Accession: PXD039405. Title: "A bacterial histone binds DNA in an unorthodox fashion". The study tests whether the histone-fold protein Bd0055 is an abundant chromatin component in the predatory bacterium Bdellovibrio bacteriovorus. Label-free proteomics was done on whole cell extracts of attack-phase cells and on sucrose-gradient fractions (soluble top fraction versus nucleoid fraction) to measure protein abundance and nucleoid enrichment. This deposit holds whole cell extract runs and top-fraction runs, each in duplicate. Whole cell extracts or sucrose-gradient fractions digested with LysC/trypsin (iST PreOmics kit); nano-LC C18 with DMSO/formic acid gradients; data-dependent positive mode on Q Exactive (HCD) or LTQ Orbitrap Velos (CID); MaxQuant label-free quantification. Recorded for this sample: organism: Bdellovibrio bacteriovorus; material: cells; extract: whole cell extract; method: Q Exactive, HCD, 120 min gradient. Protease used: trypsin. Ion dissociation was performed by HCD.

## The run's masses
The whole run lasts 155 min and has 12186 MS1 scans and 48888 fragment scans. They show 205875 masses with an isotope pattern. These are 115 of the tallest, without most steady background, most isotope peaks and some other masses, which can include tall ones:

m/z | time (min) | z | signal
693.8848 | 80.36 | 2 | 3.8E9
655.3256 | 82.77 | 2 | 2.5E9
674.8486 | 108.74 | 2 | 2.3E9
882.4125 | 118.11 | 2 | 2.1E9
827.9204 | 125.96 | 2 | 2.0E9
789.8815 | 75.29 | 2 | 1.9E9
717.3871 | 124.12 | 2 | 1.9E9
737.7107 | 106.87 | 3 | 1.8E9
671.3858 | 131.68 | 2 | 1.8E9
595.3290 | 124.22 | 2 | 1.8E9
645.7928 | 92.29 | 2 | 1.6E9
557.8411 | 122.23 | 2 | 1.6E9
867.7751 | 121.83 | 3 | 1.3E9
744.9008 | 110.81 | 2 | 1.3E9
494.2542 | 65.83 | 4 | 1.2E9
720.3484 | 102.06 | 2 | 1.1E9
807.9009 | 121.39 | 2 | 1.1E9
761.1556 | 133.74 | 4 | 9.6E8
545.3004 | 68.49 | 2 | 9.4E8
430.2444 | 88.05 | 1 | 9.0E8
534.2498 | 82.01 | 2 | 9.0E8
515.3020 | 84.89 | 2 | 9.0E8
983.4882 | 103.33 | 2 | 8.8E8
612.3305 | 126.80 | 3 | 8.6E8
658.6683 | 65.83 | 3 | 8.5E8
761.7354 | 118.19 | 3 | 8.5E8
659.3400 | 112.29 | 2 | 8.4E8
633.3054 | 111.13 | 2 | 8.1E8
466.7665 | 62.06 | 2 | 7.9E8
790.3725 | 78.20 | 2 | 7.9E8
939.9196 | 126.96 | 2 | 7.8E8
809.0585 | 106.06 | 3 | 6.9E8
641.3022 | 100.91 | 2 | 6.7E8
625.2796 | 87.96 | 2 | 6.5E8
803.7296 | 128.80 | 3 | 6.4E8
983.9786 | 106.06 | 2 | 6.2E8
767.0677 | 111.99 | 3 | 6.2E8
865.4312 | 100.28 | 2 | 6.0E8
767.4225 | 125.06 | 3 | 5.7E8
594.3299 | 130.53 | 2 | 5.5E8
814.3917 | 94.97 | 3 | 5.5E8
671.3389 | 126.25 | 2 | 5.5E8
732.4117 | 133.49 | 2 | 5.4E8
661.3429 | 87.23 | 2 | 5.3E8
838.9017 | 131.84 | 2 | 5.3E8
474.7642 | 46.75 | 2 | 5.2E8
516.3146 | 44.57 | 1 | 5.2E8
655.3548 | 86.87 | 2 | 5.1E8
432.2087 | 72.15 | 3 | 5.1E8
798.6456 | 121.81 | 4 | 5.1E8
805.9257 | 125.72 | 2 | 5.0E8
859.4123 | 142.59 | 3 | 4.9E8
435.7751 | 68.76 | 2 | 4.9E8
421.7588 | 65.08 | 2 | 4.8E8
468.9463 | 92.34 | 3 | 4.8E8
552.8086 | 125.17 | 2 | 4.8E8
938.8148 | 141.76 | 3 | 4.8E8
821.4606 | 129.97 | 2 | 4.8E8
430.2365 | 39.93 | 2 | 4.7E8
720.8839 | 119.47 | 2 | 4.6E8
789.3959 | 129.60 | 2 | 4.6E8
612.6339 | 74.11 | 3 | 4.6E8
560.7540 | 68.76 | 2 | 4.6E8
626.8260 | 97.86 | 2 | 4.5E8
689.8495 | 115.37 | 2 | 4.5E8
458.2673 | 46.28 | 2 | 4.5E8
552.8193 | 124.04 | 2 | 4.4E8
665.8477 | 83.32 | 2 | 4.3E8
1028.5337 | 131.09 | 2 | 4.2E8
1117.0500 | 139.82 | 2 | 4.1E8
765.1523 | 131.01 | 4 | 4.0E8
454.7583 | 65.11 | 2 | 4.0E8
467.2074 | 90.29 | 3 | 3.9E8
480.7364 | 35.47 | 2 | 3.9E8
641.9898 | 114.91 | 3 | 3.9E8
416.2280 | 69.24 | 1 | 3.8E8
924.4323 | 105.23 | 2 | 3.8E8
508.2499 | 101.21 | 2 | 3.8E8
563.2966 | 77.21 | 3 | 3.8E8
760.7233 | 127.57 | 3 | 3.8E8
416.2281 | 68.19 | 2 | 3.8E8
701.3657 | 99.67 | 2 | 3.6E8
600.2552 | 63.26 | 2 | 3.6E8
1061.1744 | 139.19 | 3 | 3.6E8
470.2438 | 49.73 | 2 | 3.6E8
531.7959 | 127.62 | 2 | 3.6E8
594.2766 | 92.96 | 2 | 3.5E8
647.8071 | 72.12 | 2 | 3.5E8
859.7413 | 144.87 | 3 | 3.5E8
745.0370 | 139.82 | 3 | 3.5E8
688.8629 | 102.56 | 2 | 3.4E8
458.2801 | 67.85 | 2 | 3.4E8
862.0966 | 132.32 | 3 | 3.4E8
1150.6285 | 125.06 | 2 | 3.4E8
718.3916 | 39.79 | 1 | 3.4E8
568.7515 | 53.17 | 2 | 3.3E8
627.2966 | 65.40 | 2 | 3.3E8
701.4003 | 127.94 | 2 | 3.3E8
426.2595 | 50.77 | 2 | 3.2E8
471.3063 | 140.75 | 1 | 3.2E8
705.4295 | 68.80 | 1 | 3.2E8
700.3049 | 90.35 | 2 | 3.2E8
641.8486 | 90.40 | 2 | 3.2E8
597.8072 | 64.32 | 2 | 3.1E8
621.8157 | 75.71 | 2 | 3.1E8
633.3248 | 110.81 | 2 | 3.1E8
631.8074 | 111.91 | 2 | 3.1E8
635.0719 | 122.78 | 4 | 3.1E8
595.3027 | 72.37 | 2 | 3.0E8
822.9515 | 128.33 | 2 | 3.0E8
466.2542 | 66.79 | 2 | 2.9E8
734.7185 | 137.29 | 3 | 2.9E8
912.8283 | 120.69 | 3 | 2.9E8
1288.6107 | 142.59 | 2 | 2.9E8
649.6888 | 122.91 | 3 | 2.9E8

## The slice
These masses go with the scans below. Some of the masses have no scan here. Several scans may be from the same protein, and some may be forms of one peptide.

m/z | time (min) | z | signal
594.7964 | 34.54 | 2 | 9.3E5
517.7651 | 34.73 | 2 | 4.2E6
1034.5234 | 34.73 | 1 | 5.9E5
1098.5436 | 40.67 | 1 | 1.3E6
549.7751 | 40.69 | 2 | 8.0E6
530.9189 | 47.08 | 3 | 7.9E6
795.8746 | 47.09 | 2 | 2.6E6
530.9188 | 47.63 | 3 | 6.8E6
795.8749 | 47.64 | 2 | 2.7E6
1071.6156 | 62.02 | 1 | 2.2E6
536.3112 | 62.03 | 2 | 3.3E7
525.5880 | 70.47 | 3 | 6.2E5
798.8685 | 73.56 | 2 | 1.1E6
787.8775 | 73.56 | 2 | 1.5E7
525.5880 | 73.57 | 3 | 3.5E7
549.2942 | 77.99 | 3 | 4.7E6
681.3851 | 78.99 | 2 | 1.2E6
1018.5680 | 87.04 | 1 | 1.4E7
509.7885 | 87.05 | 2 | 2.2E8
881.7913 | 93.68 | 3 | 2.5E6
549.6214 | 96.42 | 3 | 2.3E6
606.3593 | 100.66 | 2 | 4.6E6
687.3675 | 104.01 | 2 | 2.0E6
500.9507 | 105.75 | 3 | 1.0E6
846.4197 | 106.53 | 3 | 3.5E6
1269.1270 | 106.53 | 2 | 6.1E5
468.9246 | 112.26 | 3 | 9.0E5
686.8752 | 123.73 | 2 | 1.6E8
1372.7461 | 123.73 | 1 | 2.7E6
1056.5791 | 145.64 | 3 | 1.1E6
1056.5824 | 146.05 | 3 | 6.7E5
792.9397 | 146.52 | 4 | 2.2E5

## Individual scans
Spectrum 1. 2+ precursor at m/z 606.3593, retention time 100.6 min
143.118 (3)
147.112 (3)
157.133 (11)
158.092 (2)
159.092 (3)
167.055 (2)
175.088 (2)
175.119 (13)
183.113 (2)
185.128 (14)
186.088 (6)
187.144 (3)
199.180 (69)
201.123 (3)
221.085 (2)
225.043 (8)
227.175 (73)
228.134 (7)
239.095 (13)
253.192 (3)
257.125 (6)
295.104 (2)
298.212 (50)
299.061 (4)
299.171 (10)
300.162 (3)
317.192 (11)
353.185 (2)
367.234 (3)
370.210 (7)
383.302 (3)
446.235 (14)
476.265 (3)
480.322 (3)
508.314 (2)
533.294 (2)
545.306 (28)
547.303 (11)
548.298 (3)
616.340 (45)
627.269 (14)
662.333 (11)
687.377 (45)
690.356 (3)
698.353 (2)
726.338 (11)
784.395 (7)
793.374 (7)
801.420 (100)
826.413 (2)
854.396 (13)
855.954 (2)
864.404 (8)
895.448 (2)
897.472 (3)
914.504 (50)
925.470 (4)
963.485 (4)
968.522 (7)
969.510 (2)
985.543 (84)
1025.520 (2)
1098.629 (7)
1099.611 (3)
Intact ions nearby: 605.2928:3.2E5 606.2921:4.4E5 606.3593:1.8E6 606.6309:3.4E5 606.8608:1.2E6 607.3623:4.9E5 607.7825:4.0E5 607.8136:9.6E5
Sequence: LLALNAAVEAAR
Certainty: firm, 99%
Protein: Chemotaxis protein (Bd0663, Q6MQ24) (or a close relative)
What each peak is:
- int(LA-CO), 157.13
- y_1-NH3, 158.09
- y_1, 175.12
- int(LA), 185.13
- int(NA), 186.09
- a_2, 199.18
- b_2, 227.18
- int(LN), 228.13
- int(NAA), 257.13
- b_3, 298.21
- int(ALN), 299.17
- y_3, 317.19
- int(ALNA), 370.21
- y_4, 446.24
- b_5-NH3, 508.31
- y_5, 545.31
- y_6, 616.34
- y_7, 687.38
- y_8-NH3, 784.40
- y_8, 801.42
- y_9-NH3, 897.47
- y_9, 914.50
- y_10-NH3, 968.52
- y_10, 985.54
- y_11, 1098.63

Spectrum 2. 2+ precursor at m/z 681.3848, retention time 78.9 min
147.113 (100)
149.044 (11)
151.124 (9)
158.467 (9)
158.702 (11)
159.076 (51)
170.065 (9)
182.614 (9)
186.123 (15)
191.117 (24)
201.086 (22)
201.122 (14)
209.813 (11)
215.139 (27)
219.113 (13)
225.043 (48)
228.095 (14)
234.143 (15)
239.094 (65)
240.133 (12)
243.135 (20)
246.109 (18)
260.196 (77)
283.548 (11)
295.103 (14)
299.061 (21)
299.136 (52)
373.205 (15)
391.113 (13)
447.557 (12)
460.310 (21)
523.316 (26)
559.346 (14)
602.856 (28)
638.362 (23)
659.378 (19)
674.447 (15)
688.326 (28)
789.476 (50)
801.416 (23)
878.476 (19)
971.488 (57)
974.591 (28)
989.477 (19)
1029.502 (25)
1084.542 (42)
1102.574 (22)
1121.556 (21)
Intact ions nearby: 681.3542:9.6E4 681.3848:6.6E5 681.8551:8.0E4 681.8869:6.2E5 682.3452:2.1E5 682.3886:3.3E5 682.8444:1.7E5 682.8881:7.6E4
Sequence: SASAAK[+57.0215]DITSLIK
Certainty: fair, 75%
Protein: Chemotaxis protein (Bd0663, Q6MQ24), if the peptide is right
What each peak is:
- y_1, 147.11
- b_2, 159.08
- int(SL), 201.12
- int(IT), 215.14
- b_3-H2O, 228.10
- b_3, 246.11
- y_2, 260.20
- b_4-H2O, 299.14
- y_4, 460.31
- y_9(2+), 523.32
- y_6, 674.45
- b_7, 688.33
- y_7, 789.48
- b_8, 801.42
- b_10-H2O, 971.49
- y_8, 974.59
- b_10, 989.48
- b_11-H2O, 1084.54
- b_11, 1102.57

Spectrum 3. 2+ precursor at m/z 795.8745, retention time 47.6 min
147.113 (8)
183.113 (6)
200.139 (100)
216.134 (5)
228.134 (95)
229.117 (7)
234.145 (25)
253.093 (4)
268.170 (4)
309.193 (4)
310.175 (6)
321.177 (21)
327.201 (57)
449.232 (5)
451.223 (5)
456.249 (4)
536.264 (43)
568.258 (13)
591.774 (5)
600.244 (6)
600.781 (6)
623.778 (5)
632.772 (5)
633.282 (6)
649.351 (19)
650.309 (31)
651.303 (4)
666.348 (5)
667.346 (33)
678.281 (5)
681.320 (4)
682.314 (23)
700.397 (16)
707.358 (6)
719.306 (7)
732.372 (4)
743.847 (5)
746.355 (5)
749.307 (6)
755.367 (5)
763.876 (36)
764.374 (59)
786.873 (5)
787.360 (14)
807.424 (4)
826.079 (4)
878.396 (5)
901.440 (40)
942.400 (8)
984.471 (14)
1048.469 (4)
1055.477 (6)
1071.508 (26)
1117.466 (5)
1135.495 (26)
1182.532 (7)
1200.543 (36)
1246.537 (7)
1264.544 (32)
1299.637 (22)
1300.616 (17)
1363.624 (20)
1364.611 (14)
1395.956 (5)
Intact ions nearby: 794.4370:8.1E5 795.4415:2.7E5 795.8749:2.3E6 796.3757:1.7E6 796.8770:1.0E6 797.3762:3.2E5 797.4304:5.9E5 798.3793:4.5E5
Sequence: NLVESM[+15.9949]HDISQSSK
Certainty: firm, 99%
Protein: Chemotaxis protein (Bd0663, Q6MQ24)
What each peak is:
- y_1, 147.11
- a_2, 200.14
- y_2-H2O, 216.13
- b_2, 228.13
- int(VE), 229.12
- y_2, 234.15
- int(HD), 253.09
- b_3-H2O, 309.19
- b_3-NH3, 310.18
- y_3, 321.18
- b_3, 327.20
- y_4, 449.23
- y_8(2+), 451.22
- b_4, 456.25
- y_5, 536.26
- y_10(2+), 568.26
- y_11-CH4SO(2+), 600.78
- y_11-H2O(2+), 623.78
- y_11(2+), 632.77
- y_6, 649.35
- y_12-CH4SO(2+), 650.31
- y_12(2+), 682.31
- y_7-H2O, 746.36
- precursor-CH4SO(2+), 763.88
- y_7, 764.37
- precursor-H2O(2+), 786.87
- precursor-NH3(2+), 787.36
- b_8-CH4SO, 878.40
- y_8, 901.44
- b_8, 942.40
- y_9-CH4SO, 984.47
- y_9, 1048.47
- b_9, 1055.48
- y_10-CH4SO, 1071.51
- y_10, 1135.50
- y_11-CH4SO, 1200.54
- y_11-H2O, 1246.54
- y_11, 1264.54
- y_12, 1363.62

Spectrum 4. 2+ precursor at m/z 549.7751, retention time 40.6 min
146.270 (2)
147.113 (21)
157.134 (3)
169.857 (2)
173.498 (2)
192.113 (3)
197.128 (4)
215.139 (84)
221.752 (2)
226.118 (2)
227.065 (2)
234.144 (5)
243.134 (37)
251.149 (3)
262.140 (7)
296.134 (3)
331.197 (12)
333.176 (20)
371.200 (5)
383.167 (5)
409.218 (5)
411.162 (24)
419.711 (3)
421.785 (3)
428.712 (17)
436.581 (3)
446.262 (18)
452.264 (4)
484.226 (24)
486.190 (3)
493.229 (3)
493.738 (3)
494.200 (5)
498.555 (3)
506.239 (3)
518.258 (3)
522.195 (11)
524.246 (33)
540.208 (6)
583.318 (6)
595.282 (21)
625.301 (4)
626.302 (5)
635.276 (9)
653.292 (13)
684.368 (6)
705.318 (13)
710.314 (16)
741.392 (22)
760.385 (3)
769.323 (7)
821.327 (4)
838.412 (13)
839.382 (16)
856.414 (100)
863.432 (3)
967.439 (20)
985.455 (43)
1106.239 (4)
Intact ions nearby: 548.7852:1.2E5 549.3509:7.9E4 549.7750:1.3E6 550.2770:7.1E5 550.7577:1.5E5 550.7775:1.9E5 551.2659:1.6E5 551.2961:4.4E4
Sequence: IEN[+0.9840]GTHIADK
Certainty: firm, 99%
Protein: Chemotaxis protein (Bd0663, Q6MQ24)
What each peak is:
- y_1, 147.11
- a_2, 215.14
- b_2, 243.13
- int(HI), 251.15
- y_2, 262.14
- int(GTH), 296.13
- y_3, 333.18
- y_7(2+), 371.20
- int(GTHI), 409.22
- int(N[+0.9840]GTH), 411.16
- y_8-H2O(2+), 419.71
- y_8(2+), 428.71
- y_4, 446.26
- y_9-H2O(2+), 484.23
- y_9(2+), 493.23
- y_5, 583.32
- b_6-H2O, 635.28
- b_6, 653.29
- y_6, 684.37
- y_7, 741.39
- y_8-H2O, 838.41
- y_8-NH3, 839.38
- y_8, 856.41
- y_9-H2O, 967.44
- y_9, 985.46

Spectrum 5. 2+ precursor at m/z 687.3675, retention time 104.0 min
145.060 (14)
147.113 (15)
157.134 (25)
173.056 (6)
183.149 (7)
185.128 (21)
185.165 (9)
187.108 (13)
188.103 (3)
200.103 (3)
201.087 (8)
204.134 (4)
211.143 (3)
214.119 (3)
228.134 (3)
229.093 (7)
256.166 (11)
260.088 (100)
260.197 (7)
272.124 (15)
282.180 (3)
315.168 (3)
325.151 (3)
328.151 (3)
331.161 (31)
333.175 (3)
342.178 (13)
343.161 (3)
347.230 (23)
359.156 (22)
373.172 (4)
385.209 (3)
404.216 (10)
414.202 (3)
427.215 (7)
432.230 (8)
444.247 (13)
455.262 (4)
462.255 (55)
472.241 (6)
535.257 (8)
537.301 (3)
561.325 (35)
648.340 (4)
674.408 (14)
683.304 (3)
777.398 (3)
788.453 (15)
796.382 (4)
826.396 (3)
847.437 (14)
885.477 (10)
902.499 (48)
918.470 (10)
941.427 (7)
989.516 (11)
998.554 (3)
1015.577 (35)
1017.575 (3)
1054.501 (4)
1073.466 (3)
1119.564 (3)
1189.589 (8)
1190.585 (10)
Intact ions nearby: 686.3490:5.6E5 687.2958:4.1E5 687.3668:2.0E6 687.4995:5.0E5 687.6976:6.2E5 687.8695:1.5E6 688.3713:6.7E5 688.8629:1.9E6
Sequence: SGDVLNNIVN[+0.9840]SIK
Certainty: firm, 99%
Protein: Chemotaxis protein (Bd0663, Q6MQ24)
What each peak is:
- b_2, 145.06
- y_1, 147.11
- int(GD), 173.06
- int(LN), 228.13
- int(NN), 229.09
- b_3, 260.09
- y_2, 260.20
- int(GDV), 272.12
- a_4, 331.16
- int(LNN), 342.18
- y_3, 347.23
- b_4, 359.16
- int(GDVL), 385.21
- y_4-H2O, 444.25
- int(LNNI), 455.26
- y_4, 462.26
- b_5, 472.24
- y_5, 561.33
- y_6, 674.41
- b_7-NH3, 683.30
- y_7, 788.45
- b_8-NH3, 796.38
- y_8-NH3, 885.48
- y_8, 902.50
- y_9-NH3, 998.55
- y_9, 1015.58

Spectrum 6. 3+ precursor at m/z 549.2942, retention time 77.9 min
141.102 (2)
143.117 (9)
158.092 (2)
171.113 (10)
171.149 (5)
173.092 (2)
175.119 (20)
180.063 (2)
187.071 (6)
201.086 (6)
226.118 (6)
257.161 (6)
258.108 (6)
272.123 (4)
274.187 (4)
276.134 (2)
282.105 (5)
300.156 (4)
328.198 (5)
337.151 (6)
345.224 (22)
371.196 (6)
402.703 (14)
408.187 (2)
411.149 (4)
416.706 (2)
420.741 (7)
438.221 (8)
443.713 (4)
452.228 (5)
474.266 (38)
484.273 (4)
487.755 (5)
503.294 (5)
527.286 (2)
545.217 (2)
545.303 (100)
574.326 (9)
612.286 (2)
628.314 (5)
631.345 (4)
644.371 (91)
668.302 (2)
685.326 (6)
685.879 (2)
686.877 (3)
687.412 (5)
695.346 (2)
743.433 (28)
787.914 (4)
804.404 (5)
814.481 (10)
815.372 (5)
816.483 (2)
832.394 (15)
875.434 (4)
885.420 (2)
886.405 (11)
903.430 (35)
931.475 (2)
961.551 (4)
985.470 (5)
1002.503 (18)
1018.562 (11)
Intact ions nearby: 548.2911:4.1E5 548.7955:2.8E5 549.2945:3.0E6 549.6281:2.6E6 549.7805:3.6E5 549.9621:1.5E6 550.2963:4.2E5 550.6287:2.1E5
Sequence: AGEQGK[+57.0215]GFAVVAEAVR
Certainty: fair, 70%
Protein: Chemotaxis protein (Bd0663, Q6MQ24), if the peptide is right
What each peak is:
- int(AV-CO), 143.12
- y_1-NH3, 158.09
- int(AV), 171.11
- int(AE-CO), 173.09
- y_1, 175.12
- int(GE), 187.07
- int(AE), 201.09
- y_2-NH3, 257.16
- b_3, 258.11
- int(AEA), 272.12
- y_2, 274.19
- int(GFA), 276.13
- int(VAE), 300.16
- y_3-NH3, 328.20
- y_3, 345.22
- b_8-NH3(2+), 408.19
- y_4, 474.27
- y_5, 545.30
- y_6, 644.37
- b_7-NH3, 668.30
- b_7, 685.33
- y_13-H2O(2+), 685.88
- y_7, 743.43
- y_15(2+), 787.91
- a_8, 804.40
- y_8, 814.48
- b_8-NH3, 815.37
- b_8, 832.39
- a_9, 875.43
- b_9-H2O, 885.42
- b_9-NH3, 886.41
- b_9, 903.43
- y_9, 961.55
- b_10-NH3, 985.47
- b_10, 1002.50
- y_10, 1018.56

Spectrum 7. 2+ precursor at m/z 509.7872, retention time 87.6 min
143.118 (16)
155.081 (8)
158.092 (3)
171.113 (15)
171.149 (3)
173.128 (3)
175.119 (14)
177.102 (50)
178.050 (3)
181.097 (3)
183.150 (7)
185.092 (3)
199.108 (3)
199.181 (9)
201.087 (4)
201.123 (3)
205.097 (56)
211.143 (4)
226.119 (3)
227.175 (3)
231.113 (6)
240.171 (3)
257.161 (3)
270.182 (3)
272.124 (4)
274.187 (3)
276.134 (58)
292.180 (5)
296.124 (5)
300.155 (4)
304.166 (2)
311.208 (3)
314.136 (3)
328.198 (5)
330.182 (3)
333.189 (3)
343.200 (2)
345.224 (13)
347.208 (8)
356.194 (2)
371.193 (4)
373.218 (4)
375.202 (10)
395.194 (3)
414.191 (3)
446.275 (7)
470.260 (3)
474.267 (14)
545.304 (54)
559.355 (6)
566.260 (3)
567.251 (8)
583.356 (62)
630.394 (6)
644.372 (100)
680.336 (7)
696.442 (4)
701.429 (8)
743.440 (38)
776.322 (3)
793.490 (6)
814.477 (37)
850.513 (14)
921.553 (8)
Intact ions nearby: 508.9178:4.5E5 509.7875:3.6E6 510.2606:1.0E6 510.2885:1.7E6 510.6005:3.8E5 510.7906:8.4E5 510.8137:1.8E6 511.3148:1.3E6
Sequence: GFAVVAEAVR
Certainty: firm, 99%
Protein: Chemotaxis protein (Bd0663, Q6MQ24)
What each peak is:
- int(AV-CO), 143.12
- y_1-NH3, 158.09
- int(AV), 171.11
- y_1, 175.12
- a_2, 177.10
- int(AE), 201.09
- b_2, 205.10
- y_2-NH3, 257.16
- int(AVV), 270.18
- int(AEA), 272.12
- y_2, 274.19
- b_3, 276.13
- int(VAE), 300.16
- y_3-NH3, 328.20
- y_3, 345.22
- a_4, 347.21
- int(VAEA), 371.19
- b_4, 375.20
- a_5, 446.28
- b_5, 474.27
- b_6, 545.30
- y_6, 644.37
- y_7, 743.44
- y_8, 814.48

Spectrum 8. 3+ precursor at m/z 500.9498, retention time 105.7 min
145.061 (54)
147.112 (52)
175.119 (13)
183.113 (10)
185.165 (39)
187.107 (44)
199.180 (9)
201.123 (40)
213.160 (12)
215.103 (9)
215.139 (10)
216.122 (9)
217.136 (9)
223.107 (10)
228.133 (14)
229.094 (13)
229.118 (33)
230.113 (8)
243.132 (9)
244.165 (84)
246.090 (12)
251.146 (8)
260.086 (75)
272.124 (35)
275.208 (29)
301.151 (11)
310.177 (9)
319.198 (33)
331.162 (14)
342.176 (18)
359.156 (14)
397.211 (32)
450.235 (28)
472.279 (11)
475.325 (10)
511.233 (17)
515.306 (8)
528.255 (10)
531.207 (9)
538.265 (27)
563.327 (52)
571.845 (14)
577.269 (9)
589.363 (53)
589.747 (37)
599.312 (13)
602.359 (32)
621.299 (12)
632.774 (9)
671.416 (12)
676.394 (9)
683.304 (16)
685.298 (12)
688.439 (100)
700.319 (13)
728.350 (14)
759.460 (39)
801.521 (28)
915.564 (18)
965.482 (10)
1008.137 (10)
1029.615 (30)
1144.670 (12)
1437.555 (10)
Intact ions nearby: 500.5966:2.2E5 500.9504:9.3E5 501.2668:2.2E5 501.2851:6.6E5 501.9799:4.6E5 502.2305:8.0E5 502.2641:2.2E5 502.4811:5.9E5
Compared with scan 5, the neutral mass is about 127.11 Da heavier. Recurring here: scan 5's b_2, b_3, b_4 and y_1. Shifted by that mass: that scan's y_4 to 589.36 (y_5 here), y_5 to 688.44 (y_6 here), y_6 to 801.52 (y_7 here), y_7 to 915.56 (y_8 here), y_8 to 1029.62 (y_9 here).
Sequence: SGDVLNNIVNSIKK
Certainty: firm, 99%
Protein: Chemotaxis protein (Bd0663, Q6MQ24)
What each peak is:
- b_2, 145.06
- y_1, 147.11
- b_3, 260.09
- int(GDV), 272.12
- y_2, 275.21
- int(VNS), 301.15
- a_4, 331.16
- int(LNN), 342.18
- b_4, 359.16
- y_4, 475.33
- y_9(2+), 515.31
- y_10-NH3(2+), 563.33
- y_10(2+), 571.85
- y_5, 589.36
- y_6-NH3, 671.42
- b_7-NH3, 683.30
- y_6, 688.44
- b_7, 700.32
- y_7, 801.52
- y_8, 915.56
- y_9, 1029.62

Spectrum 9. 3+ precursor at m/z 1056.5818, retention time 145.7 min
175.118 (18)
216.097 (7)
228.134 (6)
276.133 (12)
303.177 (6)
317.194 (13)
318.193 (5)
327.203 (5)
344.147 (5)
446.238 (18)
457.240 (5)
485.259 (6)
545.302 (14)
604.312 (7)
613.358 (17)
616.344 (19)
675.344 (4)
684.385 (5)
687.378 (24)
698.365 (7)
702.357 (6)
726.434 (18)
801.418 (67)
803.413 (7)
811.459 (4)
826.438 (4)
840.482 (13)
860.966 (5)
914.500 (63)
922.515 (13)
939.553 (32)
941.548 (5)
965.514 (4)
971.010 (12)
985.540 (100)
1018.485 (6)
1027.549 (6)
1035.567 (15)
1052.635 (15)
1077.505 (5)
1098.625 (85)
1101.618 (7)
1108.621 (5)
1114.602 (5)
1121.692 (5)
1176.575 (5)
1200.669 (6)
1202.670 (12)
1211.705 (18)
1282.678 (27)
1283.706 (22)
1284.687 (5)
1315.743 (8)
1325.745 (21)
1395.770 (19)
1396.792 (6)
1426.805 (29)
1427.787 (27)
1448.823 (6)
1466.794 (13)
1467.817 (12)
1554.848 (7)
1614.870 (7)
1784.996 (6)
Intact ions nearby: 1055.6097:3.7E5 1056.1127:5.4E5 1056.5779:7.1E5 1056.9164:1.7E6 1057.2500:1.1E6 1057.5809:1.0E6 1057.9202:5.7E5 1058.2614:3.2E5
Relative to scan 1, the neutral mass is about 1956.02 Da heavier. The peaks in common include scan 1's y_4, y_5, y_6, y_7, y_8, y_9, y_10 and y_11.
Sequence: KIEEIINVIDDIAFQTNLLALNAAVEAAR
Certainty: firm, 99%
Protein: Chemotaxis protein (Bd0663, Q6MQ24)
What each peak is:
- y_1, 175.12
- int(TN), 216.10
- int(IN), 228.13
- int(FQ), 276.13
- y_3, 317.19
- int(INV), 327.20
- int(IDD), 344.15
- y_4, 446.24
- int(QTNL), 457.24
- int(IEEI), 485.26
- y_5, 545.30
- b_5, 613.36
- y_6, 616.34
- y_7, 687.38
- b_6, 726.43
- y_8, 801.42
- b_7, 840.48
- y_9, 914.50
- b_8-NH3, 922.52
- b_8, 939.55
- y_10, 985.54
- b_18(2+), 1035.57
- b_9, 1052.64
- y_11, 1098.63
- y_12, 1211.71
- b_11, 1282.68
- y_13, 1325.75
- b_12, 1395.77
- y_14, 1426.81
- b_13-H2O, 1448.82
- b_13, 1466.79
- y_15, 1554.85

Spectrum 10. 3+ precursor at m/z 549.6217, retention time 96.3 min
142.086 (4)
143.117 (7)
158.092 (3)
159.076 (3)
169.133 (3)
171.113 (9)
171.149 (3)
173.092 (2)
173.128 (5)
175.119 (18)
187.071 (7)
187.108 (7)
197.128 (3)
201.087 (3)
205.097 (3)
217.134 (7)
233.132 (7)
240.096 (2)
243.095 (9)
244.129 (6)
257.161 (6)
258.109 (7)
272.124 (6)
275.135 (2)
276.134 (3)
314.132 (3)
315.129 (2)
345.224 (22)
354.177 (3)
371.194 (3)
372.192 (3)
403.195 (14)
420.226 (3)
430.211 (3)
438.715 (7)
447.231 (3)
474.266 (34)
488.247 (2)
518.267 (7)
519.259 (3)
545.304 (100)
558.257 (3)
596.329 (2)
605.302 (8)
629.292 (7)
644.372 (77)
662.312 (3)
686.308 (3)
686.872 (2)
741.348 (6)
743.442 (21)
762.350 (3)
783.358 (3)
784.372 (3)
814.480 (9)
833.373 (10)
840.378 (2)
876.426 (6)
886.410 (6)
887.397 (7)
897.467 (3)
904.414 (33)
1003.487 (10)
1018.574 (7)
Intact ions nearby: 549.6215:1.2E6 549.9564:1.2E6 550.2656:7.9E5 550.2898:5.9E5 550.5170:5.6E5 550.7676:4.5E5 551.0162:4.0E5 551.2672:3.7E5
Relative to scan 7, the neutral mass is about 628.28 Da heavier. Shared peaks include that scan's y_1, y_3, y_6, y_7 and y_8. Shifted by that mass: that scan's b_2 to 833.37 (b_8 here), b_3 to 904.41 (b_9 here), b_4 to 1003.49 (b_10 here).
Sequence: AGEQGK[+58.0055]GFAVVAEAVR
Certainty: fair, 70%
Protein: Chemotaxis protein (Bd0663, Q6MQ24), if the peptide is right
What each peak is:
- int(AV-CO), 143.12
- y_1-NH3, 158.09
- int(GE-CO), 159.08
- int(AV), 171.11
- int(AE-CO), 173.09
- y_1, 175.12
- int(GE), 187.07
- int(AE), 201.09
- int(GF), 205.10
- b_3-H2O, 240.10
- int(GK[+58.0055]), 244.13
- y_2-NH3, 257.16
- b_3, 258.11
- int(AEA), 272.12
- int(GFA), 276.13
- int(GEQ), 315.13
- y_3, 345.22
- int(VAEA), 371.19
- y_4, 474.27
- y_5, 545.30
- b_6, 629.29
- y_6, 644.37
- b_7, 686.31
- y_13-NH3(2+), 686.87
- y_7, 743.44
- y_8, 814.48
- b_8, 833.37
- a_9, 876.43
- b_9-H2O, 886.41
- b_9-NH3, 887.40
- b_9, 904.41
- b_10, 1003.49
- y_10, 1018.57

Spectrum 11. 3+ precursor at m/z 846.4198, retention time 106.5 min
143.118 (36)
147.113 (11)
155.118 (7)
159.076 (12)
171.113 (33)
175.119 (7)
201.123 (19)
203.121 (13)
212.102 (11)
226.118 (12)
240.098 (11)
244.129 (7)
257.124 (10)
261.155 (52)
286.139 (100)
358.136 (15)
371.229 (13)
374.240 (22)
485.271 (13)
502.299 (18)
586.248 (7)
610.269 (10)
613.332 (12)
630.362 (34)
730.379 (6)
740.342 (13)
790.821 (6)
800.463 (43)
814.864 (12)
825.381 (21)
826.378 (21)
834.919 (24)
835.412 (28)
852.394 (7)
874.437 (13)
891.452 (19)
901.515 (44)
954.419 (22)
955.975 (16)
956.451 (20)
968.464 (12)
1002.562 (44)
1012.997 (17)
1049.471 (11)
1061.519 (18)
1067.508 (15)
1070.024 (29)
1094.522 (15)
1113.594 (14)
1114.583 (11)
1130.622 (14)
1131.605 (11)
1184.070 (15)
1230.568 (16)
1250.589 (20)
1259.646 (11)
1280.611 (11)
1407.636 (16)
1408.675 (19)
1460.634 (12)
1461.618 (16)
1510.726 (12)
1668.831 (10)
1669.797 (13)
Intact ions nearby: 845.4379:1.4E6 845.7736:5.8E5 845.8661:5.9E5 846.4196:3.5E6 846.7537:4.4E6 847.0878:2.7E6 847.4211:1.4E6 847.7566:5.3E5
Sequence: VADLNNEISAASAEQTTGIQQINK with a sodium ion in place of a proton (+21.982 Da); the site is not settled
Certainty: good, 90%
Protein: Chemotaxis protein (Bd0663, Q6MQ24)
What each peak is:
- a_2, 143.12
- y_1, 147.11
- int(SA), 159.08
- b_2, 171.11
- int(IS), 201.12
- y_2-NH3, 244.13
- int(QQ), 257.12
- y_2, 261.16
- b_3, 286.14
- int(NNE), 358.14
- y_3, 374.24
- y_4-NH3, 485.27
- y_4, 502.30
- y_5-NH3, 613.33
- y_5, 630.36
- y_7, 800.46
- y_16(2+), 834.92
- y_17(2+), 891.45
- y_8, 901.52
- y_18(2+), 955.98
- y_9, 1002.56
- y_19(2+), 1013.00
- y_20-NH3(2+), 1061.52
- y_20(2+), 1070.02
- y_10-NH3, 1113.59
- y_10, 1130.62
- y_22(2+), 1184.07
- b_14, 1407.64
- y_14, 1510.73
- y_16, 1668.83

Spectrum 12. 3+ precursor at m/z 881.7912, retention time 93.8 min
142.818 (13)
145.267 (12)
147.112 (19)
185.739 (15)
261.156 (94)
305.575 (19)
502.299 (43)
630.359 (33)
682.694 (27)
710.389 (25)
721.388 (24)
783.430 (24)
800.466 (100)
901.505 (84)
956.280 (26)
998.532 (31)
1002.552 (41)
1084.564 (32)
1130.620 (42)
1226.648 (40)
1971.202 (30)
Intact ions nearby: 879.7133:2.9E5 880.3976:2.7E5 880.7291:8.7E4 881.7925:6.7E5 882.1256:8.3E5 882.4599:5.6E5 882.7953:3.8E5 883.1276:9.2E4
Compared with scan 11, this peptide measures about 106.11 Da heavier. Recurring here: scan 11's y_1, y_2, y_4, y_5, y_7, y_8, y_9 and y_10.
Sequence: KVADLNNEISAASAEQTTGIQQINK
Certainty: good, 90%
Protein: Chemotaxis protein (Bd0663, Q6MQ24)
What each peak is:
- y_1, 147.11
- y_2, 261.16
- y_4, 502.30
- y_5, 630.36
- y_7-NH3, 783.43
- y_7, 800.47
- y_8, 901.51
- y_9, 1002.55
- b_10, 1084.56
- y_10, 1130.62
- b_12, 1226.65

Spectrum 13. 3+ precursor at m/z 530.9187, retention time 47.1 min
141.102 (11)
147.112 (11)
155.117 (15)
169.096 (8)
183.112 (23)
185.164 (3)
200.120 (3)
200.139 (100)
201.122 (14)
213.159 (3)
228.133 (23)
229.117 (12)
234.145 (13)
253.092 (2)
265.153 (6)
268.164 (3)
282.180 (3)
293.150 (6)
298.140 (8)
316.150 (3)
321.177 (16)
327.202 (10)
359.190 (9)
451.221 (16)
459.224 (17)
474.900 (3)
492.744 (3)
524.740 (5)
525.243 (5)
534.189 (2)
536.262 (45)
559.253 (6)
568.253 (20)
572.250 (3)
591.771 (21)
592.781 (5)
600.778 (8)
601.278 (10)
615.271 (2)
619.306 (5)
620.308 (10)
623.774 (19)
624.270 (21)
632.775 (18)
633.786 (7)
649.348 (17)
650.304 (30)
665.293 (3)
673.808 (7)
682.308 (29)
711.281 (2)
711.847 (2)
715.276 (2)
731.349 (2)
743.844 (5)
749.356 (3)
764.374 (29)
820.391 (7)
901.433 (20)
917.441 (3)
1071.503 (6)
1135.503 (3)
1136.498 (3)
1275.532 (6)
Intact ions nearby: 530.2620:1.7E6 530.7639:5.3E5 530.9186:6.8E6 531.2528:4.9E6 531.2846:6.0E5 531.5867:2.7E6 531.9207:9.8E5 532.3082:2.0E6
Same neutral mass as scan 3, in a different charge state. Recurring here: that scan's y_6, y_7, y_8, y_8(2+), y_10, y_10(2+), y_11(2+) and y_12(2+).
Sequence: NLVESM[+15.9949]HDISQSSK
Certainty: firm, 99%
Protein: Chemotaxis protein (Bd0663, Q6MQ24)
What each peak is:
- y_1, 147.11
- int(IS-H2O), 183.11
- int(LV-CO), 185.16
- a_2, 200.14
- int(IS), 201.12
- int(LV), 213.16
- b_2, 228.13
- int(VE), 229.12
- y_2, 234.15
- int(HD), 253.09
- int(VES-H2O), 298.14
- int(VES), 316.15
- y_3, 321.18
- b_3, 327.20
- y_8(2+), 451.22
- y_9(2+), 524.74
- precursor-NH3(3+), 525.24
- y_5, 536.26
- y_10-H2O(2+), 559.25
- y_10(2+), 568.25
- y_11-CH4SO(2+), 600.78
- y_11-CH4SO(2+)+i, 601.28
- y_11-H2O(2+), 623.77
- y_11-H2O(2+)+i, 624.27
- y_11(2+), 632.78
- y_6, 649.35
- y_12(2+), 682.31
- y_7, 764.37
- y_8, 901.43
- y_10-CH4SO, 1071.50
- y_10, 1135.50
- y_10+i, 1136.50

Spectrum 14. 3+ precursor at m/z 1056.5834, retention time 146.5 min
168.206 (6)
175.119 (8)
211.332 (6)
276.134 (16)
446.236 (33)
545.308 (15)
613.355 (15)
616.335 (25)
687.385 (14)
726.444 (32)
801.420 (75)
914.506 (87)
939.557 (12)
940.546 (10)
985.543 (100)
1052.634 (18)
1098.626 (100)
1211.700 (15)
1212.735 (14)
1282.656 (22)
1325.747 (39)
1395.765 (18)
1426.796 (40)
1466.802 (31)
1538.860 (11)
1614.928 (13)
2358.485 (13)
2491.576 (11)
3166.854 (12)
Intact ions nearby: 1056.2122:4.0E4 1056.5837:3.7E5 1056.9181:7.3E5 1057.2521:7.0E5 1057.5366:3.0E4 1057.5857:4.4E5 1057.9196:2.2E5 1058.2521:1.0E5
The same precursor as scan 9. Recurring here: that scan's y_7, y_8, y_9, y_10, y_11, y_12, y_13 and y_14.
Sequence: KIEEIINVIDDIAFQTNLLALNAAVEAAR
Certainty: firm, 99%
Protein: Chemotaxis protein (Bd0663, Q6MQ24)
What each peak is:
- y_1, 175.12
- int(FQ), 276.13
- y_4, 446.24
- y_5, 545.31
- b_5, 613.36
- y_6, 616.34
- y_7, 687.39
- b_6, 726.44
- y_8, 801.42
- y_9, 914.51
- b_8, 939.56
- y_10, 985.54
- b_9, 1052.63
- y_11, 1098.63
- y_12, 1211.70
- y_13, 1325.75
- b_12, 1395.77
- y_14, 1426.80
- b_13, 1466.80

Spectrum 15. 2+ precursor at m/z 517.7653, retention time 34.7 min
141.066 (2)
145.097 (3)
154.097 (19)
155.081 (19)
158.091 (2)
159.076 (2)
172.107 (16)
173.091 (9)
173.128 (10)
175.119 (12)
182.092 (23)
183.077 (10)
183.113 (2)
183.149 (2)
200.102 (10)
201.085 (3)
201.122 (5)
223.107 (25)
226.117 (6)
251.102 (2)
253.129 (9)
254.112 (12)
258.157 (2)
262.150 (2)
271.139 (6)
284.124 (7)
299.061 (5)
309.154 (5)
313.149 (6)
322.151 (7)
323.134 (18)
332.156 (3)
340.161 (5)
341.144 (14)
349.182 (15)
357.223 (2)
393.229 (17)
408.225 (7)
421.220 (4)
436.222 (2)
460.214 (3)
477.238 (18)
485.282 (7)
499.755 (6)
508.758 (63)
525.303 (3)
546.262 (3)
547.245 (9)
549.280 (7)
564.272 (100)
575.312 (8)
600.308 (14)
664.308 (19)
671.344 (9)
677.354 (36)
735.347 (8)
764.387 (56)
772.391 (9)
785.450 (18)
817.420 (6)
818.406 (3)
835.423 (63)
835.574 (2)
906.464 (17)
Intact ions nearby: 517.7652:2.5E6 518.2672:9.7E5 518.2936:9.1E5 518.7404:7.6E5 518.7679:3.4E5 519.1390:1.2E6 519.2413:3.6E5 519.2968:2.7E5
Sequence: QAASLSQSSR
Certainty: firm, 99%
Protein: Chemotaxis protein (Bd0663, Q6MQ24)
What each peak is:
- int(AS-H2O), 141.07
- y_1-NH3, 158.09
- int(AS), 159.08
- a_2, 172.11
- int(SL-CO), 173.13
- y_1, 175.12
- b_2-H2O, 182.09
- b_2-NH3, 183.08
- int(SL-H2O), 183.11
- b_2, 200.10
- int(SL), 201.12
- b_3-H2O, 253.13
- b_3-NH3, 254.11
- y_2, 262.15
- b_3, 271.14
- y_3-NH3, 332.16
- b_4-H2O, 340.16
- b_4-NH3, 341.14
- y_3, 349.18
- y_4-NH3, 460.21
- y_4, 477.24
- precursor-H2O(2+), 508.76
- y_5-H2O, 546.26
- y_5-NH3, 547.25
- y_5, 564.27
- y_6, 677.35
- y_7, 764.39
- y_8-H2O, 817.42
- y_8, 835.42
- y_9, 906.46
Likely co-fragmented peptide: EATADQVM[+15.9949]R (2+, m/z 518.74): b_2 201.09, y_2 322.15, y_3 421.22, y_4 549.28, y_5 664.31, y_6 735.35

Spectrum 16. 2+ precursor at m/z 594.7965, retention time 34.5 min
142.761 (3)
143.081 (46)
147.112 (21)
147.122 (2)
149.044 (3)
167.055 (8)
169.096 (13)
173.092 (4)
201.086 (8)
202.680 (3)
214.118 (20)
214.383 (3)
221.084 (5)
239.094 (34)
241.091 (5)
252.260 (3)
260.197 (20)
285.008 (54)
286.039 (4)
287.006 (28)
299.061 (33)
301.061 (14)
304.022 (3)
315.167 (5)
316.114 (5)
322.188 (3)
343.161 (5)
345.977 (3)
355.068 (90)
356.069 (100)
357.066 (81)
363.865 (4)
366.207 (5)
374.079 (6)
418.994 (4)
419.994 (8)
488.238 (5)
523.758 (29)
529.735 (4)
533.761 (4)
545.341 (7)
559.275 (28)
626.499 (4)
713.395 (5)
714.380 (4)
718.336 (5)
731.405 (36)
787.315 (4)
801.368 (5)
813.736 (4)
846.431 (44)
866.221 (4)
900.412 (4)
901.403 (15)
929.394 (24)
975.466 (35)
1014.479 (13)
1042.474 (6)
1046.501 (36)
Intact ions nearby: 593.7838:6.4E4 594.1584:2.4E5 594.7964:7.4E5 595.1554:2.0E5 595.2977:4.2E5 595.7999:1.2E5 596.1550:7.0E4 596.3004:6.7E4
Sequence: AAAEDGEREIK
Certainty: firm, 99%
Protein: Chemotaxis protein (Bd0663, Q6MQ24)
What each peak is:
- b_2, 143.08
- y_1, 147.11
- b_3, 214.12
- y_2, 260.20
- a_4, 315.17
- int(AED), 316.11
- b_4, 343.16
- y_6(2+), 366.21
- y_8(2+), 488.24
- y_9(2+), 523.76
- y_4, 545.34
- y_10(2+), 559.28
- y_6-H2O, 713.40
- y_6-NH3, 714.38
- y_6, 731.41
- y_7, 846.43
- a_9, 901.40
- b_9, 929.39
- y_8, 975.47
- a_10, 1014.48
- b_10, 1042.47
- y_9, 1046.50

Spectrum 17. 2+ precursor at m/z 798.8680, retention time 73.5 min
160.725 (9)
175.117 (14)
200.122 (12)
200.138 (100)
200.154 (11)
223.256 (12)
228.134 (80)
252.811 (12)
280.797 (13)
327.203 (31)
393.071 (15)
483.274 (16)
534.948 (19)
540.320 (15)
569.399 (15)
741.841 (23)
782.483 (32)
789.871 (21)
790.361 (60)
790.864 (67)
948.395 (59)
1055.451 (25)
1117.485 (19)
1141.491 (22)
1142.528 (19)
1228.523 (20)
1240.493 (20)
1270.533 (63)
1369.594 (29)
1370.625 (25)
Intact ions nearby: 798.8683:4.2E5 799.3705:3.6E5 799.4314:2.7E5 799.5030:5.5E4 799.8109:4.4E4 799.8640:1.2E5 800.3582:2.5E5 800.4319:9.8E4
Sequence: NLVESMHDISQSSK with a sodium ion in place of a proton (+21.982 Da); the site is not settled
Certainty: tentative, 40%
Protein: Chemotaxis protein (Bd0663, Q6MQ24), if the peptide is right
What each peak is:
- a_2, 200.14
- b_2, 228.13
- b_3, 327.20
- y_13(2+), 741.84
- precursor-H2O(2+), 789.87
- precursor-NH3(2+), 790.36
- precursor-NH3(2+)+i, 790.86
- b_8, 948.40
- y_10, 1141.49
- y_11, 1270.53
- y_12, 1369.59

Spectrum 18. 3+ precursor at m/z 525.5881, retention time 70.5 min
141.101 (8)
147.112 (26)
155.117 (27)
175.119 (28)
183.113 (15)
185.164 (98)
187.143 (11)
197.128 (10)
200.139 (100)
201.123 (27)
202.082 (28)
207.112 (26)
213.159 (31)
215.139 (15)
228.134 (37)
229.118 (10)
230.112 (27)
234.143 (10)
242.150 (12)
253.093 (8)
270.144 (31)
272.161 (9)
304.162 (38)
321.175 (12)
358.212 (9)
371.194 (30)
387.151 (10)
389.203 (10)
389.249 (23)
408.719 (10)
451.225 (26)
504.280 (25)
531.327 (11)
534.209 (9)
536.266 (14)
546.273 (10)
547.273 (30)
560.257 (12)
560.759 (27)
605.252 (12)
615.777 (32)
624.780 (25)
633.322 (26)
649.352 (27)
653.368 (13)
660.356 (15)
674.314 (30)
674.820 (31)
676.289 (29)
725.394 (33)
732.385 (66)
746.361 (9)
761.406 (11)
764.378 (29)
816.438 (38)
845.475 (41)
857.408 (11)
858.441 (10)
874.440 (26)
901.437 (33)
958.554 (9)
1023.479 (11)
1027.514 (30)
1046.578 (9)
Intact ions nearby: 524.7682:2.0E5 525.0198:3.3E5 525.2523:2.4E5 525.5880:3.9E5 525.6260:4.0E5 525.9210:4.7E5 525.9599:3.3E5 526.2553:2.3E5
Compared with scan 13, the neutral mass is about 15.99 Da lighter. Recurring here: that scan's y_1, y_2, y_3, y_5, y_6, y_7, y_8 and y_8(2+). Moved by the same mass, divided by the ion's charge: that scan's y_10(2+) to 560.26, y_11(2+) to 624.78.
Sequence: NLVESMHDISQSSK
Certainty: firm, 99%
Protein: Chemotaxis protein (Bd0663, Q6MQ24)
What each peak is:
- y_1, 147.11
- a_2, 200.14
- b_2, 228.13
- y_2, 234.14
- y_3, 321.18
- y_8(2+), 451.23
- y_5, 536.27
- y_10(2+), 560.26
- y_11-H2O(2+), 615.78
- y_11(2+), 624.78
- y_6, 649.35
- b_6, 674.31
- y_7-H2O, 746.36
- y_7, 764.38
- y_8, 901.44

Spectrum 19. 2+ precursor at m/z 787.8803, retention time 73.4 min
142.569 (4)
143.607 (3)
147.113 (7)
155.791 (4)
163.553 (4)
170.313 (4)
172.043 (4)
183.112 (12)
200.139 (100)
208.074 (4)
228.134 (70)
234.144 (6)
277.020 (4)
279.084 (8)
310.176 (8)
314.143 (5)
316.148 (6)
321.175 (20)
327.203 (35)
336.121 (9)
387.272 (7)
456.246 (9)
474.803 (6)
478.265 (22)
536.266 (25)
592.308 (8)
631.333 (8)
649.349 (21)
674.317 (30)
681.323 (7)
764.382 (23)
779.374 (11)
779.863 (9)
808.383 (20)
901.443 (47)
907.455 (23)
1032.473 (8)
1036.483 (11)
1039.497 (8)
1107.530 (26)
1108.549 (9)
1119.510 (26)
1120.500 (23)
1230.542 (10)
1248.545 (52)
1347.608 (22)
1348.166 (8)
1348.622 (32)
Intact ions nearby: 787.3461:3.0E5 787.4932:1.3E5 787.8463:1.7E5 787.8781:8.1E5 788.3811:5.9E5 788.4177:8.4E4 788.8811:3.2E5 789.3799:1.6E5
The same neutral mass as scan 18, in a different charge state, but 3 min later. Recurring here: that scan's b_6, y_1, y_2, y_3, y_5, y_6, y_7 and y_8.
Sequence: NLVESMHDISQSSK
Certainty: firm, 99%
Protein: Chemotaxis protein (Bd0663, Q6MQ24)
What each peak is:
- y_1, 147.11
- a_2, 200.14
- b_2, 228.13
- y_2, 234.14
- b_3-NH3, 310.18
- int(VES), 316.15
- y_3, 321.18
- b_3, 327.20
- b_4, 456.25
- y_5, 536.27
- y_6-H2O, 631.33
- y_6, 649.35
- b_6, 674.32
- y_7, 764.38
- precursor-NH3(2+), 779.37
- y_8, 901.44
- y_9, 1032.47
- b_9, 1039.50
- y_10, 1119.51
- y_11-H2O, 1230.54
- y_11, 1248.55
- y_12, 1347.61
- y_12+i, 1348.62
Likely co-fragmented peptide: STM[+15.9949]MAEVTDNPAYK (2+, m/z 787.35): b_3 336.12, y_4 478.27, y_5 592.31, y_7 808.38, y_8 907.46, y_10 1107.53

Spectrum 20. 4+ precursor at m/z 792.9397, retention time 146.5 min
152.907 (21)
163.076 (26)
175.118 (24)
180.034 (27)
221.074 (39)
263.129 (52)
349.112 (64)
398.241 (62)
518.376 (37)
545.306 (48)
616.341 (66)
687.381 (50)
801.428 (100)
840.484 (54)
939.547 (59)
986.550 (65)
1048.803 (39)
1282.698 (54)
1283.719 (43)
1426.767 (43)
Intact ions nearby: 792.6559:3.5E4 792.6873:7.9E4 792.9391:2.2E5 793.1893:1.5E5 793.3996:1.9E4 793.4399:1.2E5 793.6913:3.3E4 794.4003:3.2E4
Sequence: KIEEIINVIDDIAFQTNLLALNAAVEAAR as its M+1 isotope
Certainty: good, 90%
Protein: Chemotaxis protein (Bd0663, Q6MQ24)
What each peak is:
- y_1, 175.12
- y_5, 545.31
- y_6, 616.34
- y_7, 687.38
- y_8, 801.43
- b_7, 840.48
- b_8, 939.55
- b_11, 1282.70

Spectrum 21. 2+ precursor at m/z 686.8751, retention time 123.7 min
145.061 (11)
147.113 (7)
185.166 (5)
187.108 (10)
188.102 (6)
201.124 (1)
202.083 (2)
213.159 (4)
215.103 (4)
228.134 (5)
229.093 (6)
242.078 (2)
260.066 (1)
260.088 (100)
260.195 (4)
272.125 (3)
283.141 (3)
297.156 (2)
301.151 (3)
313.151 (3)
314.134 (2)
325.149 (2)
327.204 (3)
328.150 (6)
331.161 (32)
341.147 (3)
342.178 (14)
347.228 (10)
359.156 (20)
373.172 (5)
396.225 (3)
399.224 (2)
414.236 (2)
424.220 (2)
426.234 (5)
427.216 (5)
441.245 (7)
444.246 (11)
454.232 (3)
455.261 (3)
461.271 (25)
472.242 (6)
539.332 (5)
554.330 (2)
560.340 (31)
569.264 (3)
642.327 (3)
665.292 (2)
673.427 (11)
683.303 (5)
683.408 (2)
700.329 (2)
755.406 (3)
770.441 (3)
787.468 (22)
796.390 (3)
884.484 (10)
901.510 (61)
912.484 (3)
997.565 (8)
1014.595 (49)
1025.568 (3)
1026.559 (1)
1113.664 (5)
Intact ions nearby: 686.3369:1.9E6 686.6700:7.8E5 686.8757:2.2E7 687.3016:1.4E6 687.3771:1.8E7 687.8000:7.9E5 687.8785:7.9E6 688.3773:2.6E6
Compared with scan 5, this peptide measures about 0.98 Da lighter. The peaks in common include that scan's b_2, b_3, b_4, b_5, y_1, y_2 and y_3. Shifted by that mass: scan 5's y_4 to 461.27, y_5 to 560.34, y_6 to 673.43, y_7 to 787.47, y_8 to 901.51.
Sequence: SGDVLNNIVNSIK
Certainty: firm, 99%
Protein: Chemotaxis protein (Bd0663, Q6MQ24)
What each peak is:
- b_2, 145.06
- y_1, 147.11
- int(VL-CO), 185.17
- int(DV-CO), 187.11
- int(SI), 201.12
- int(NS), 202.08
- int(VL), 213.16
- int(DV), 215.10
- int(LN), 228.13
- int(NN), 229.09
- b_3-H2O, 242.08
- b_3, 260.09
- y_2, 260.20
- int(GDV), 272.13
- int(VNS-H2O), 283.14
- int(VNS), 301.15
- int(VLN), 327.20
- a_4, 331.16
- b_4-H2O, 341.15
- int(LNN), 342.18
- y_3, 347.23
- b_4, 359.16
- int(IVNS), 414.24
- int(VLNN), 441.25
- y_4-NH3, 444.25
- b_5-H2O, 454.23
- int(LNNI), 455.26
- y_4, 461.27
- b_5, 472.24
- y_5, 560.34
- y_6, 673.43
- b_7-NH3, 683.30
- b_7, 700.33
- y_7-NH3, 770.44
- y_7, 787.47
- b_8-NH3, 796.39
- y_8-NH3, 884.48
- y_8, 901.51
- b_9, 912.48
- y_9-NH3, 997.57
- y_9, 1014.60
- y_10, 1113.66

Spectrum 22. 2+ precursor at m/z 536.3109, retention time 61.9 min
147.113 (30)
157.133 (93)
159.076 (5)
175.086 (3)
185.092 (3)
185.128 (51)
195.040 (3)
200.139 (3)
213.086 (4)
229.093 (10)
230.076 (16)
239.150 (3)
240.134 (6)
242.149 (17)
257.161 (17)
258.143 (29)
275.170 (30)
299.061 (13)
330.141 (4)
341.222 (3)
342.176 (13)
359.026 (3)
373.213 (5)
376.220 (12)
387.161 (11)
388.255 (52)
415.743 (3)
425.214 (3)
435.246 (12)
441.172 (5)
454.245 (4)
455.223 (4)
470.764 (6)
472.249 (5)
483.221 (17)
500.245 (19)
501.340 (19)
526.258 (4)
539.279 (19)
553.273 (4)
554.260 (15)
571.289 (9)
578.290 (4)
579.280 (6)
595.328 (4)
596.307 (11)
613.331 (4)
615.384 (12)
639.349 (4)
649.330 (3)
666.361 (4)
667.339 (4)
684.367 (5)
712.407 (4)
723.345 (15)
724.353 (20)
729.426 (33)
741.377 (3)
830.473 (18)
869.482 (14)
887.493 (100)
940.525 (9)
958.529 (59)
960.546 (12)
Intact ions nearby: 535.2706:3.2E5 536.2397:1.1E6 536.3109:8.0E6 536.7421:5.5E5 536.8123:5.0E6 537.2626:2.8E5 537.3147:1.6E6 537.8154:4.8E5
Sequence: LAGTNNILQK
Certainty: firm, 99%
Protein: Chemotaxis protein (Bd0663, Q6MQ24)
What each peak is:
- y_1, 147.11
- a_2, 157.13
- int(GT), 159.08
- b_2, 185.13
- int(NN), 229.09
- b_3, 242.15
- y_2-H2O, 257.16
- y_2-NH3, 258.14
- y_2, 275.17
- int(TNN), 330.14
- int(NNI), 342.18
- int(GTNN), 387.16
- y_3, 388.26
- y_7(2+), 415.74
- y_8-H2O(2+), 435.25
- y_9-H2O(2+), 470.76
- y_4, 501.34
- b_6-H2O, 553.27
- b_6-NH3, 554.26
- b_6, 571.29
- y_5, 615.38
- b_7-H2O, 666.36
- b_7-NH3, 667.34
- b_7, 684.37
- y_6, 729.43
- y_7, 830.47
- y_8-H2O, 869.48
- y_8, 887.49
- y_9-H2O, 940.53
- y_9, 958.53

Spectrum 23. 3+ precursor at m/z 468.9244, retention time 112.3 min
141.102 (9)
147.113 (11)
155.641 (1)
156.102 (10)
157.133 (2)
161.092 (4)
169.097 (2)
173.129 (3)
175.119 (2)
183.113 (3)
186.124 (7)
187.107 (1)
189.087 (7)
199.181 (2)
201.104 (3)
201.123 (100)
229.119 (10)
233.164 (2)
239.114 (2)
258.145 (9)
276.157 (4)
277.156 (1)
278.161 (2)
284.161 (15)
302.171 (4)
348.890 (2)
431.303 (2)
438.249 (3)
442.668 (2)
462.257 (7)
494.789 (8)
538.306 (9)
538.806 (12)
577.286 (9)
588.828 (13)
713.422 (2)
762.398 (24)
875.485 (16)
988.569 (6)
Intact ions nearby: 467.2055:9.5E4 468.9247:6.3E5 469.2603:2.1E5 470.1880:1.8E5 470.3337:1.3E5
Sequence: DITSLIK[+57.0215]DSVEK
Certainty: fair, 75%
Protein: Chemotaxis protein (Bd0663, Q6MQ24), if the peptide is right
What each peak is:
- y_1, 147.11
- int(TS-CO), 161.09
- int(SV-H2O), 169.10
- int(SV), 187.11
- int(TS), 189.09
- a_2, 201.12
- b_2, 229.12
- y_2-H2O, 258.15
- y_2, 276.16
- a_3, 302.17
- y_7(2+), 438.25
- y_4, 462.26
- y_8(2+), 494.79
- y_9(2+), 538.31
- y_9(2+)+i, 538.81
- y_5, 577.29
- y_10(2+), 588.83
- y_6, 762.40
- y_7, 875.49
- y_8, 988.57

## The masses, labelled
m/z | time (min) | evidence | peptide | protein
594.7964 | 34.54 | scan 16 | AAAEDGEREIK | Chemotaxis protein (Q6MQ24)
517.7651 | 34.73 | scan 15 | QAASLSQSSR | Chemotaxis protein (Q6MQ24)
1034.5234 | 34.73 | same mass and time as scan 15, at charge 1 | QAASLSQSSR | Chemotaxis protein (Q6MQ24)
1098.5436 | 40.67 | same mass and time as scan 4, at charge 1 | IEN[+0.9840]GTHIADK | Chemotaxis protein (Q6MQ24)
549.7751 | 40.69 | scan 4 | IEN[+0.9840]GTHIADK | Chemotaxis protein (Q6MQ24)
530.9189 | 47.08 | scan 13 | NLVESM[+15.9949]HDISQSSK | Chemotaxis protein (Q6MQ24)
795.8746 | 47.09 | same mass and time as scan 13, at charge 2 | NLVESM[+15.9949]HDISQSSK | Chemotaxis protein (Q6MQ24)
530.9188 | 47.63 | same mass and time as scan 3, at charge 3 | NLVESM[+15.9949]HDISQSSK | Chemotaxis protein (Q6MQ24)
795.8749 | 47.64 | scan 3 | NLVESM[+15.9949]HDISQSSK | Chemotaxis protein (Q6MQ24)
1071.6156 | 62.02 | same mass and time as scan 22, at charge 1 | LAGTNNILQK | Chemotaxis protein (Q6MQ24)
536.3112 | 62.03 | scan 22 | LAGTNNILQK | Chemotaxis protein (Q6MQ24)
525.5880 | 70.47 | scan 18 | NLVESMHDISQSSK | Chemotaxis protein (Q6MQ24)
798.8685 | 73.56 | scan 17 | NLVESMHDISQSSK with a sodium ion in place of a proton (+21.982 Da) (unlocalised) (only a guess) | Chemotaxis protein (Q6MQ24), if the peptide is right
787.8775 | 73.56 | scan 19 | NLVESMHDISQSSK | Chemotaxis protein (Q6MQ24)
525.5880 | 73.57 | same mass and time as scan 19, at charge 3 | NLVESMHDISQSSK | Chemotaxis protein (Q6MQ24)
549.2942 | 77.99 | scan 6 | AGEQGK[+57.0215]GFAVVAEAVR (uncertain) | Chemotaxis protein (Q6MQ24), if the peptide is right
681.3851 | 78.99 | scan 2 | SASAAK[+57.0215]DITSLIK (uncertain) | Chemotaxis protein (Q6MQ24), if the peptide is right
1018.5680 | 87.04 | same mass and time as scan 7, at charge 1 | GFAVVAEAVR | Chemotaxis protein (Q6MQ24)
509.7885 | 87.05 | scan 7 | GFAVVAEAVR | Chemotaxis protein (Q6MQ24)
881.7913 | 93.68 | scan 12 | KVADLNNEISAASAEQTTGIQQINK | Chemotaxis protein (Q6MQ24)
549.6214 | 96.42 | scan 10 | AGEQGK[+58.0055]GFAVVAEAVR (uncertain) | Chemotaxis protein (Q6MQ24), if the peptide is right
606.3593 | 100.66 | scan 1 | LLALNAAVEAAR | Chemotaxis protein (Q6MQ24) (or a close relative)
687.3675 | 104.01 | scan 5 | SGDVLNNIVN[+0.9840]SIK | Chemotaxis protein (Q6MQ24)
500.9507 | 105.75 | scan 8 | SGDVLNNIVNSIKK | Chemotaxis protein (Q6MQ24)
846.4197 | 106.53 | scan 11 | VADLNNEISAASAEQTTGIQQINK and a sodium ion in place of a proton (+21.982 Da), position not fixed by the fragments | Chemotaxis protein (Q6MQ24)
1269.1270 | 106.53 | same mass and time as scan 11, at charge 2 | VADLNNEISAASAEQTTGIQQINK + a sodium ion in place of a proton (+21.982 Da) (site open) | Chemotaxis protein (Q6MQ24)
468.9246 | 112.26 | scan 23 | DITSLIK[+57.0215]DSVEK (uncertain) | Chemotaxis protein (Q6MQ24), if the peptide is right
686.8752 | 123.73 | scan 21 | SGDVLNNIVNSIK | Chemotaxis protein (Q6MQ24)
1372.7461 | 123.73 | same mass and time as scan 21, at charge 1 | SGDVLNNIVNSIK | Chemotaxis protein (Q6MQ24)
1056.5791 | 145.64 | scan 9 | KIEEIINVIDDIAFQTNLLALNAAVEAAR | Chemotaxis protein (Q6MQ24)
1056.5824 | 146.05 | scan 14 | KIEEIINVIDDIAFQTNLLALNAAVEAAR | Chemotaxis protein (Q6MQ24)
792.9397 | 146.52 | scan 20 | KIEEIINVIDDIAFQTNLLALNAAVEAAR as its M+1 isotope | Chemotaxis protein (Q6MQ24)

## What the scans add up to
- Scans 1, 3, 4, 5, 7, 8, 9, 11, 12, 13, 14, 15, 16, 18, 19, 20, 21 and 22: 12 peptides of Chemotaxis protein (Bd0663, Q6MQ24). These scans cover residues 179-188, 286-349, 356-365 and 389-436 of its 549 residues. 1 of the peptides could also come from a close relative. Scans 2, 6, 10, 17 and 23 may belong here too.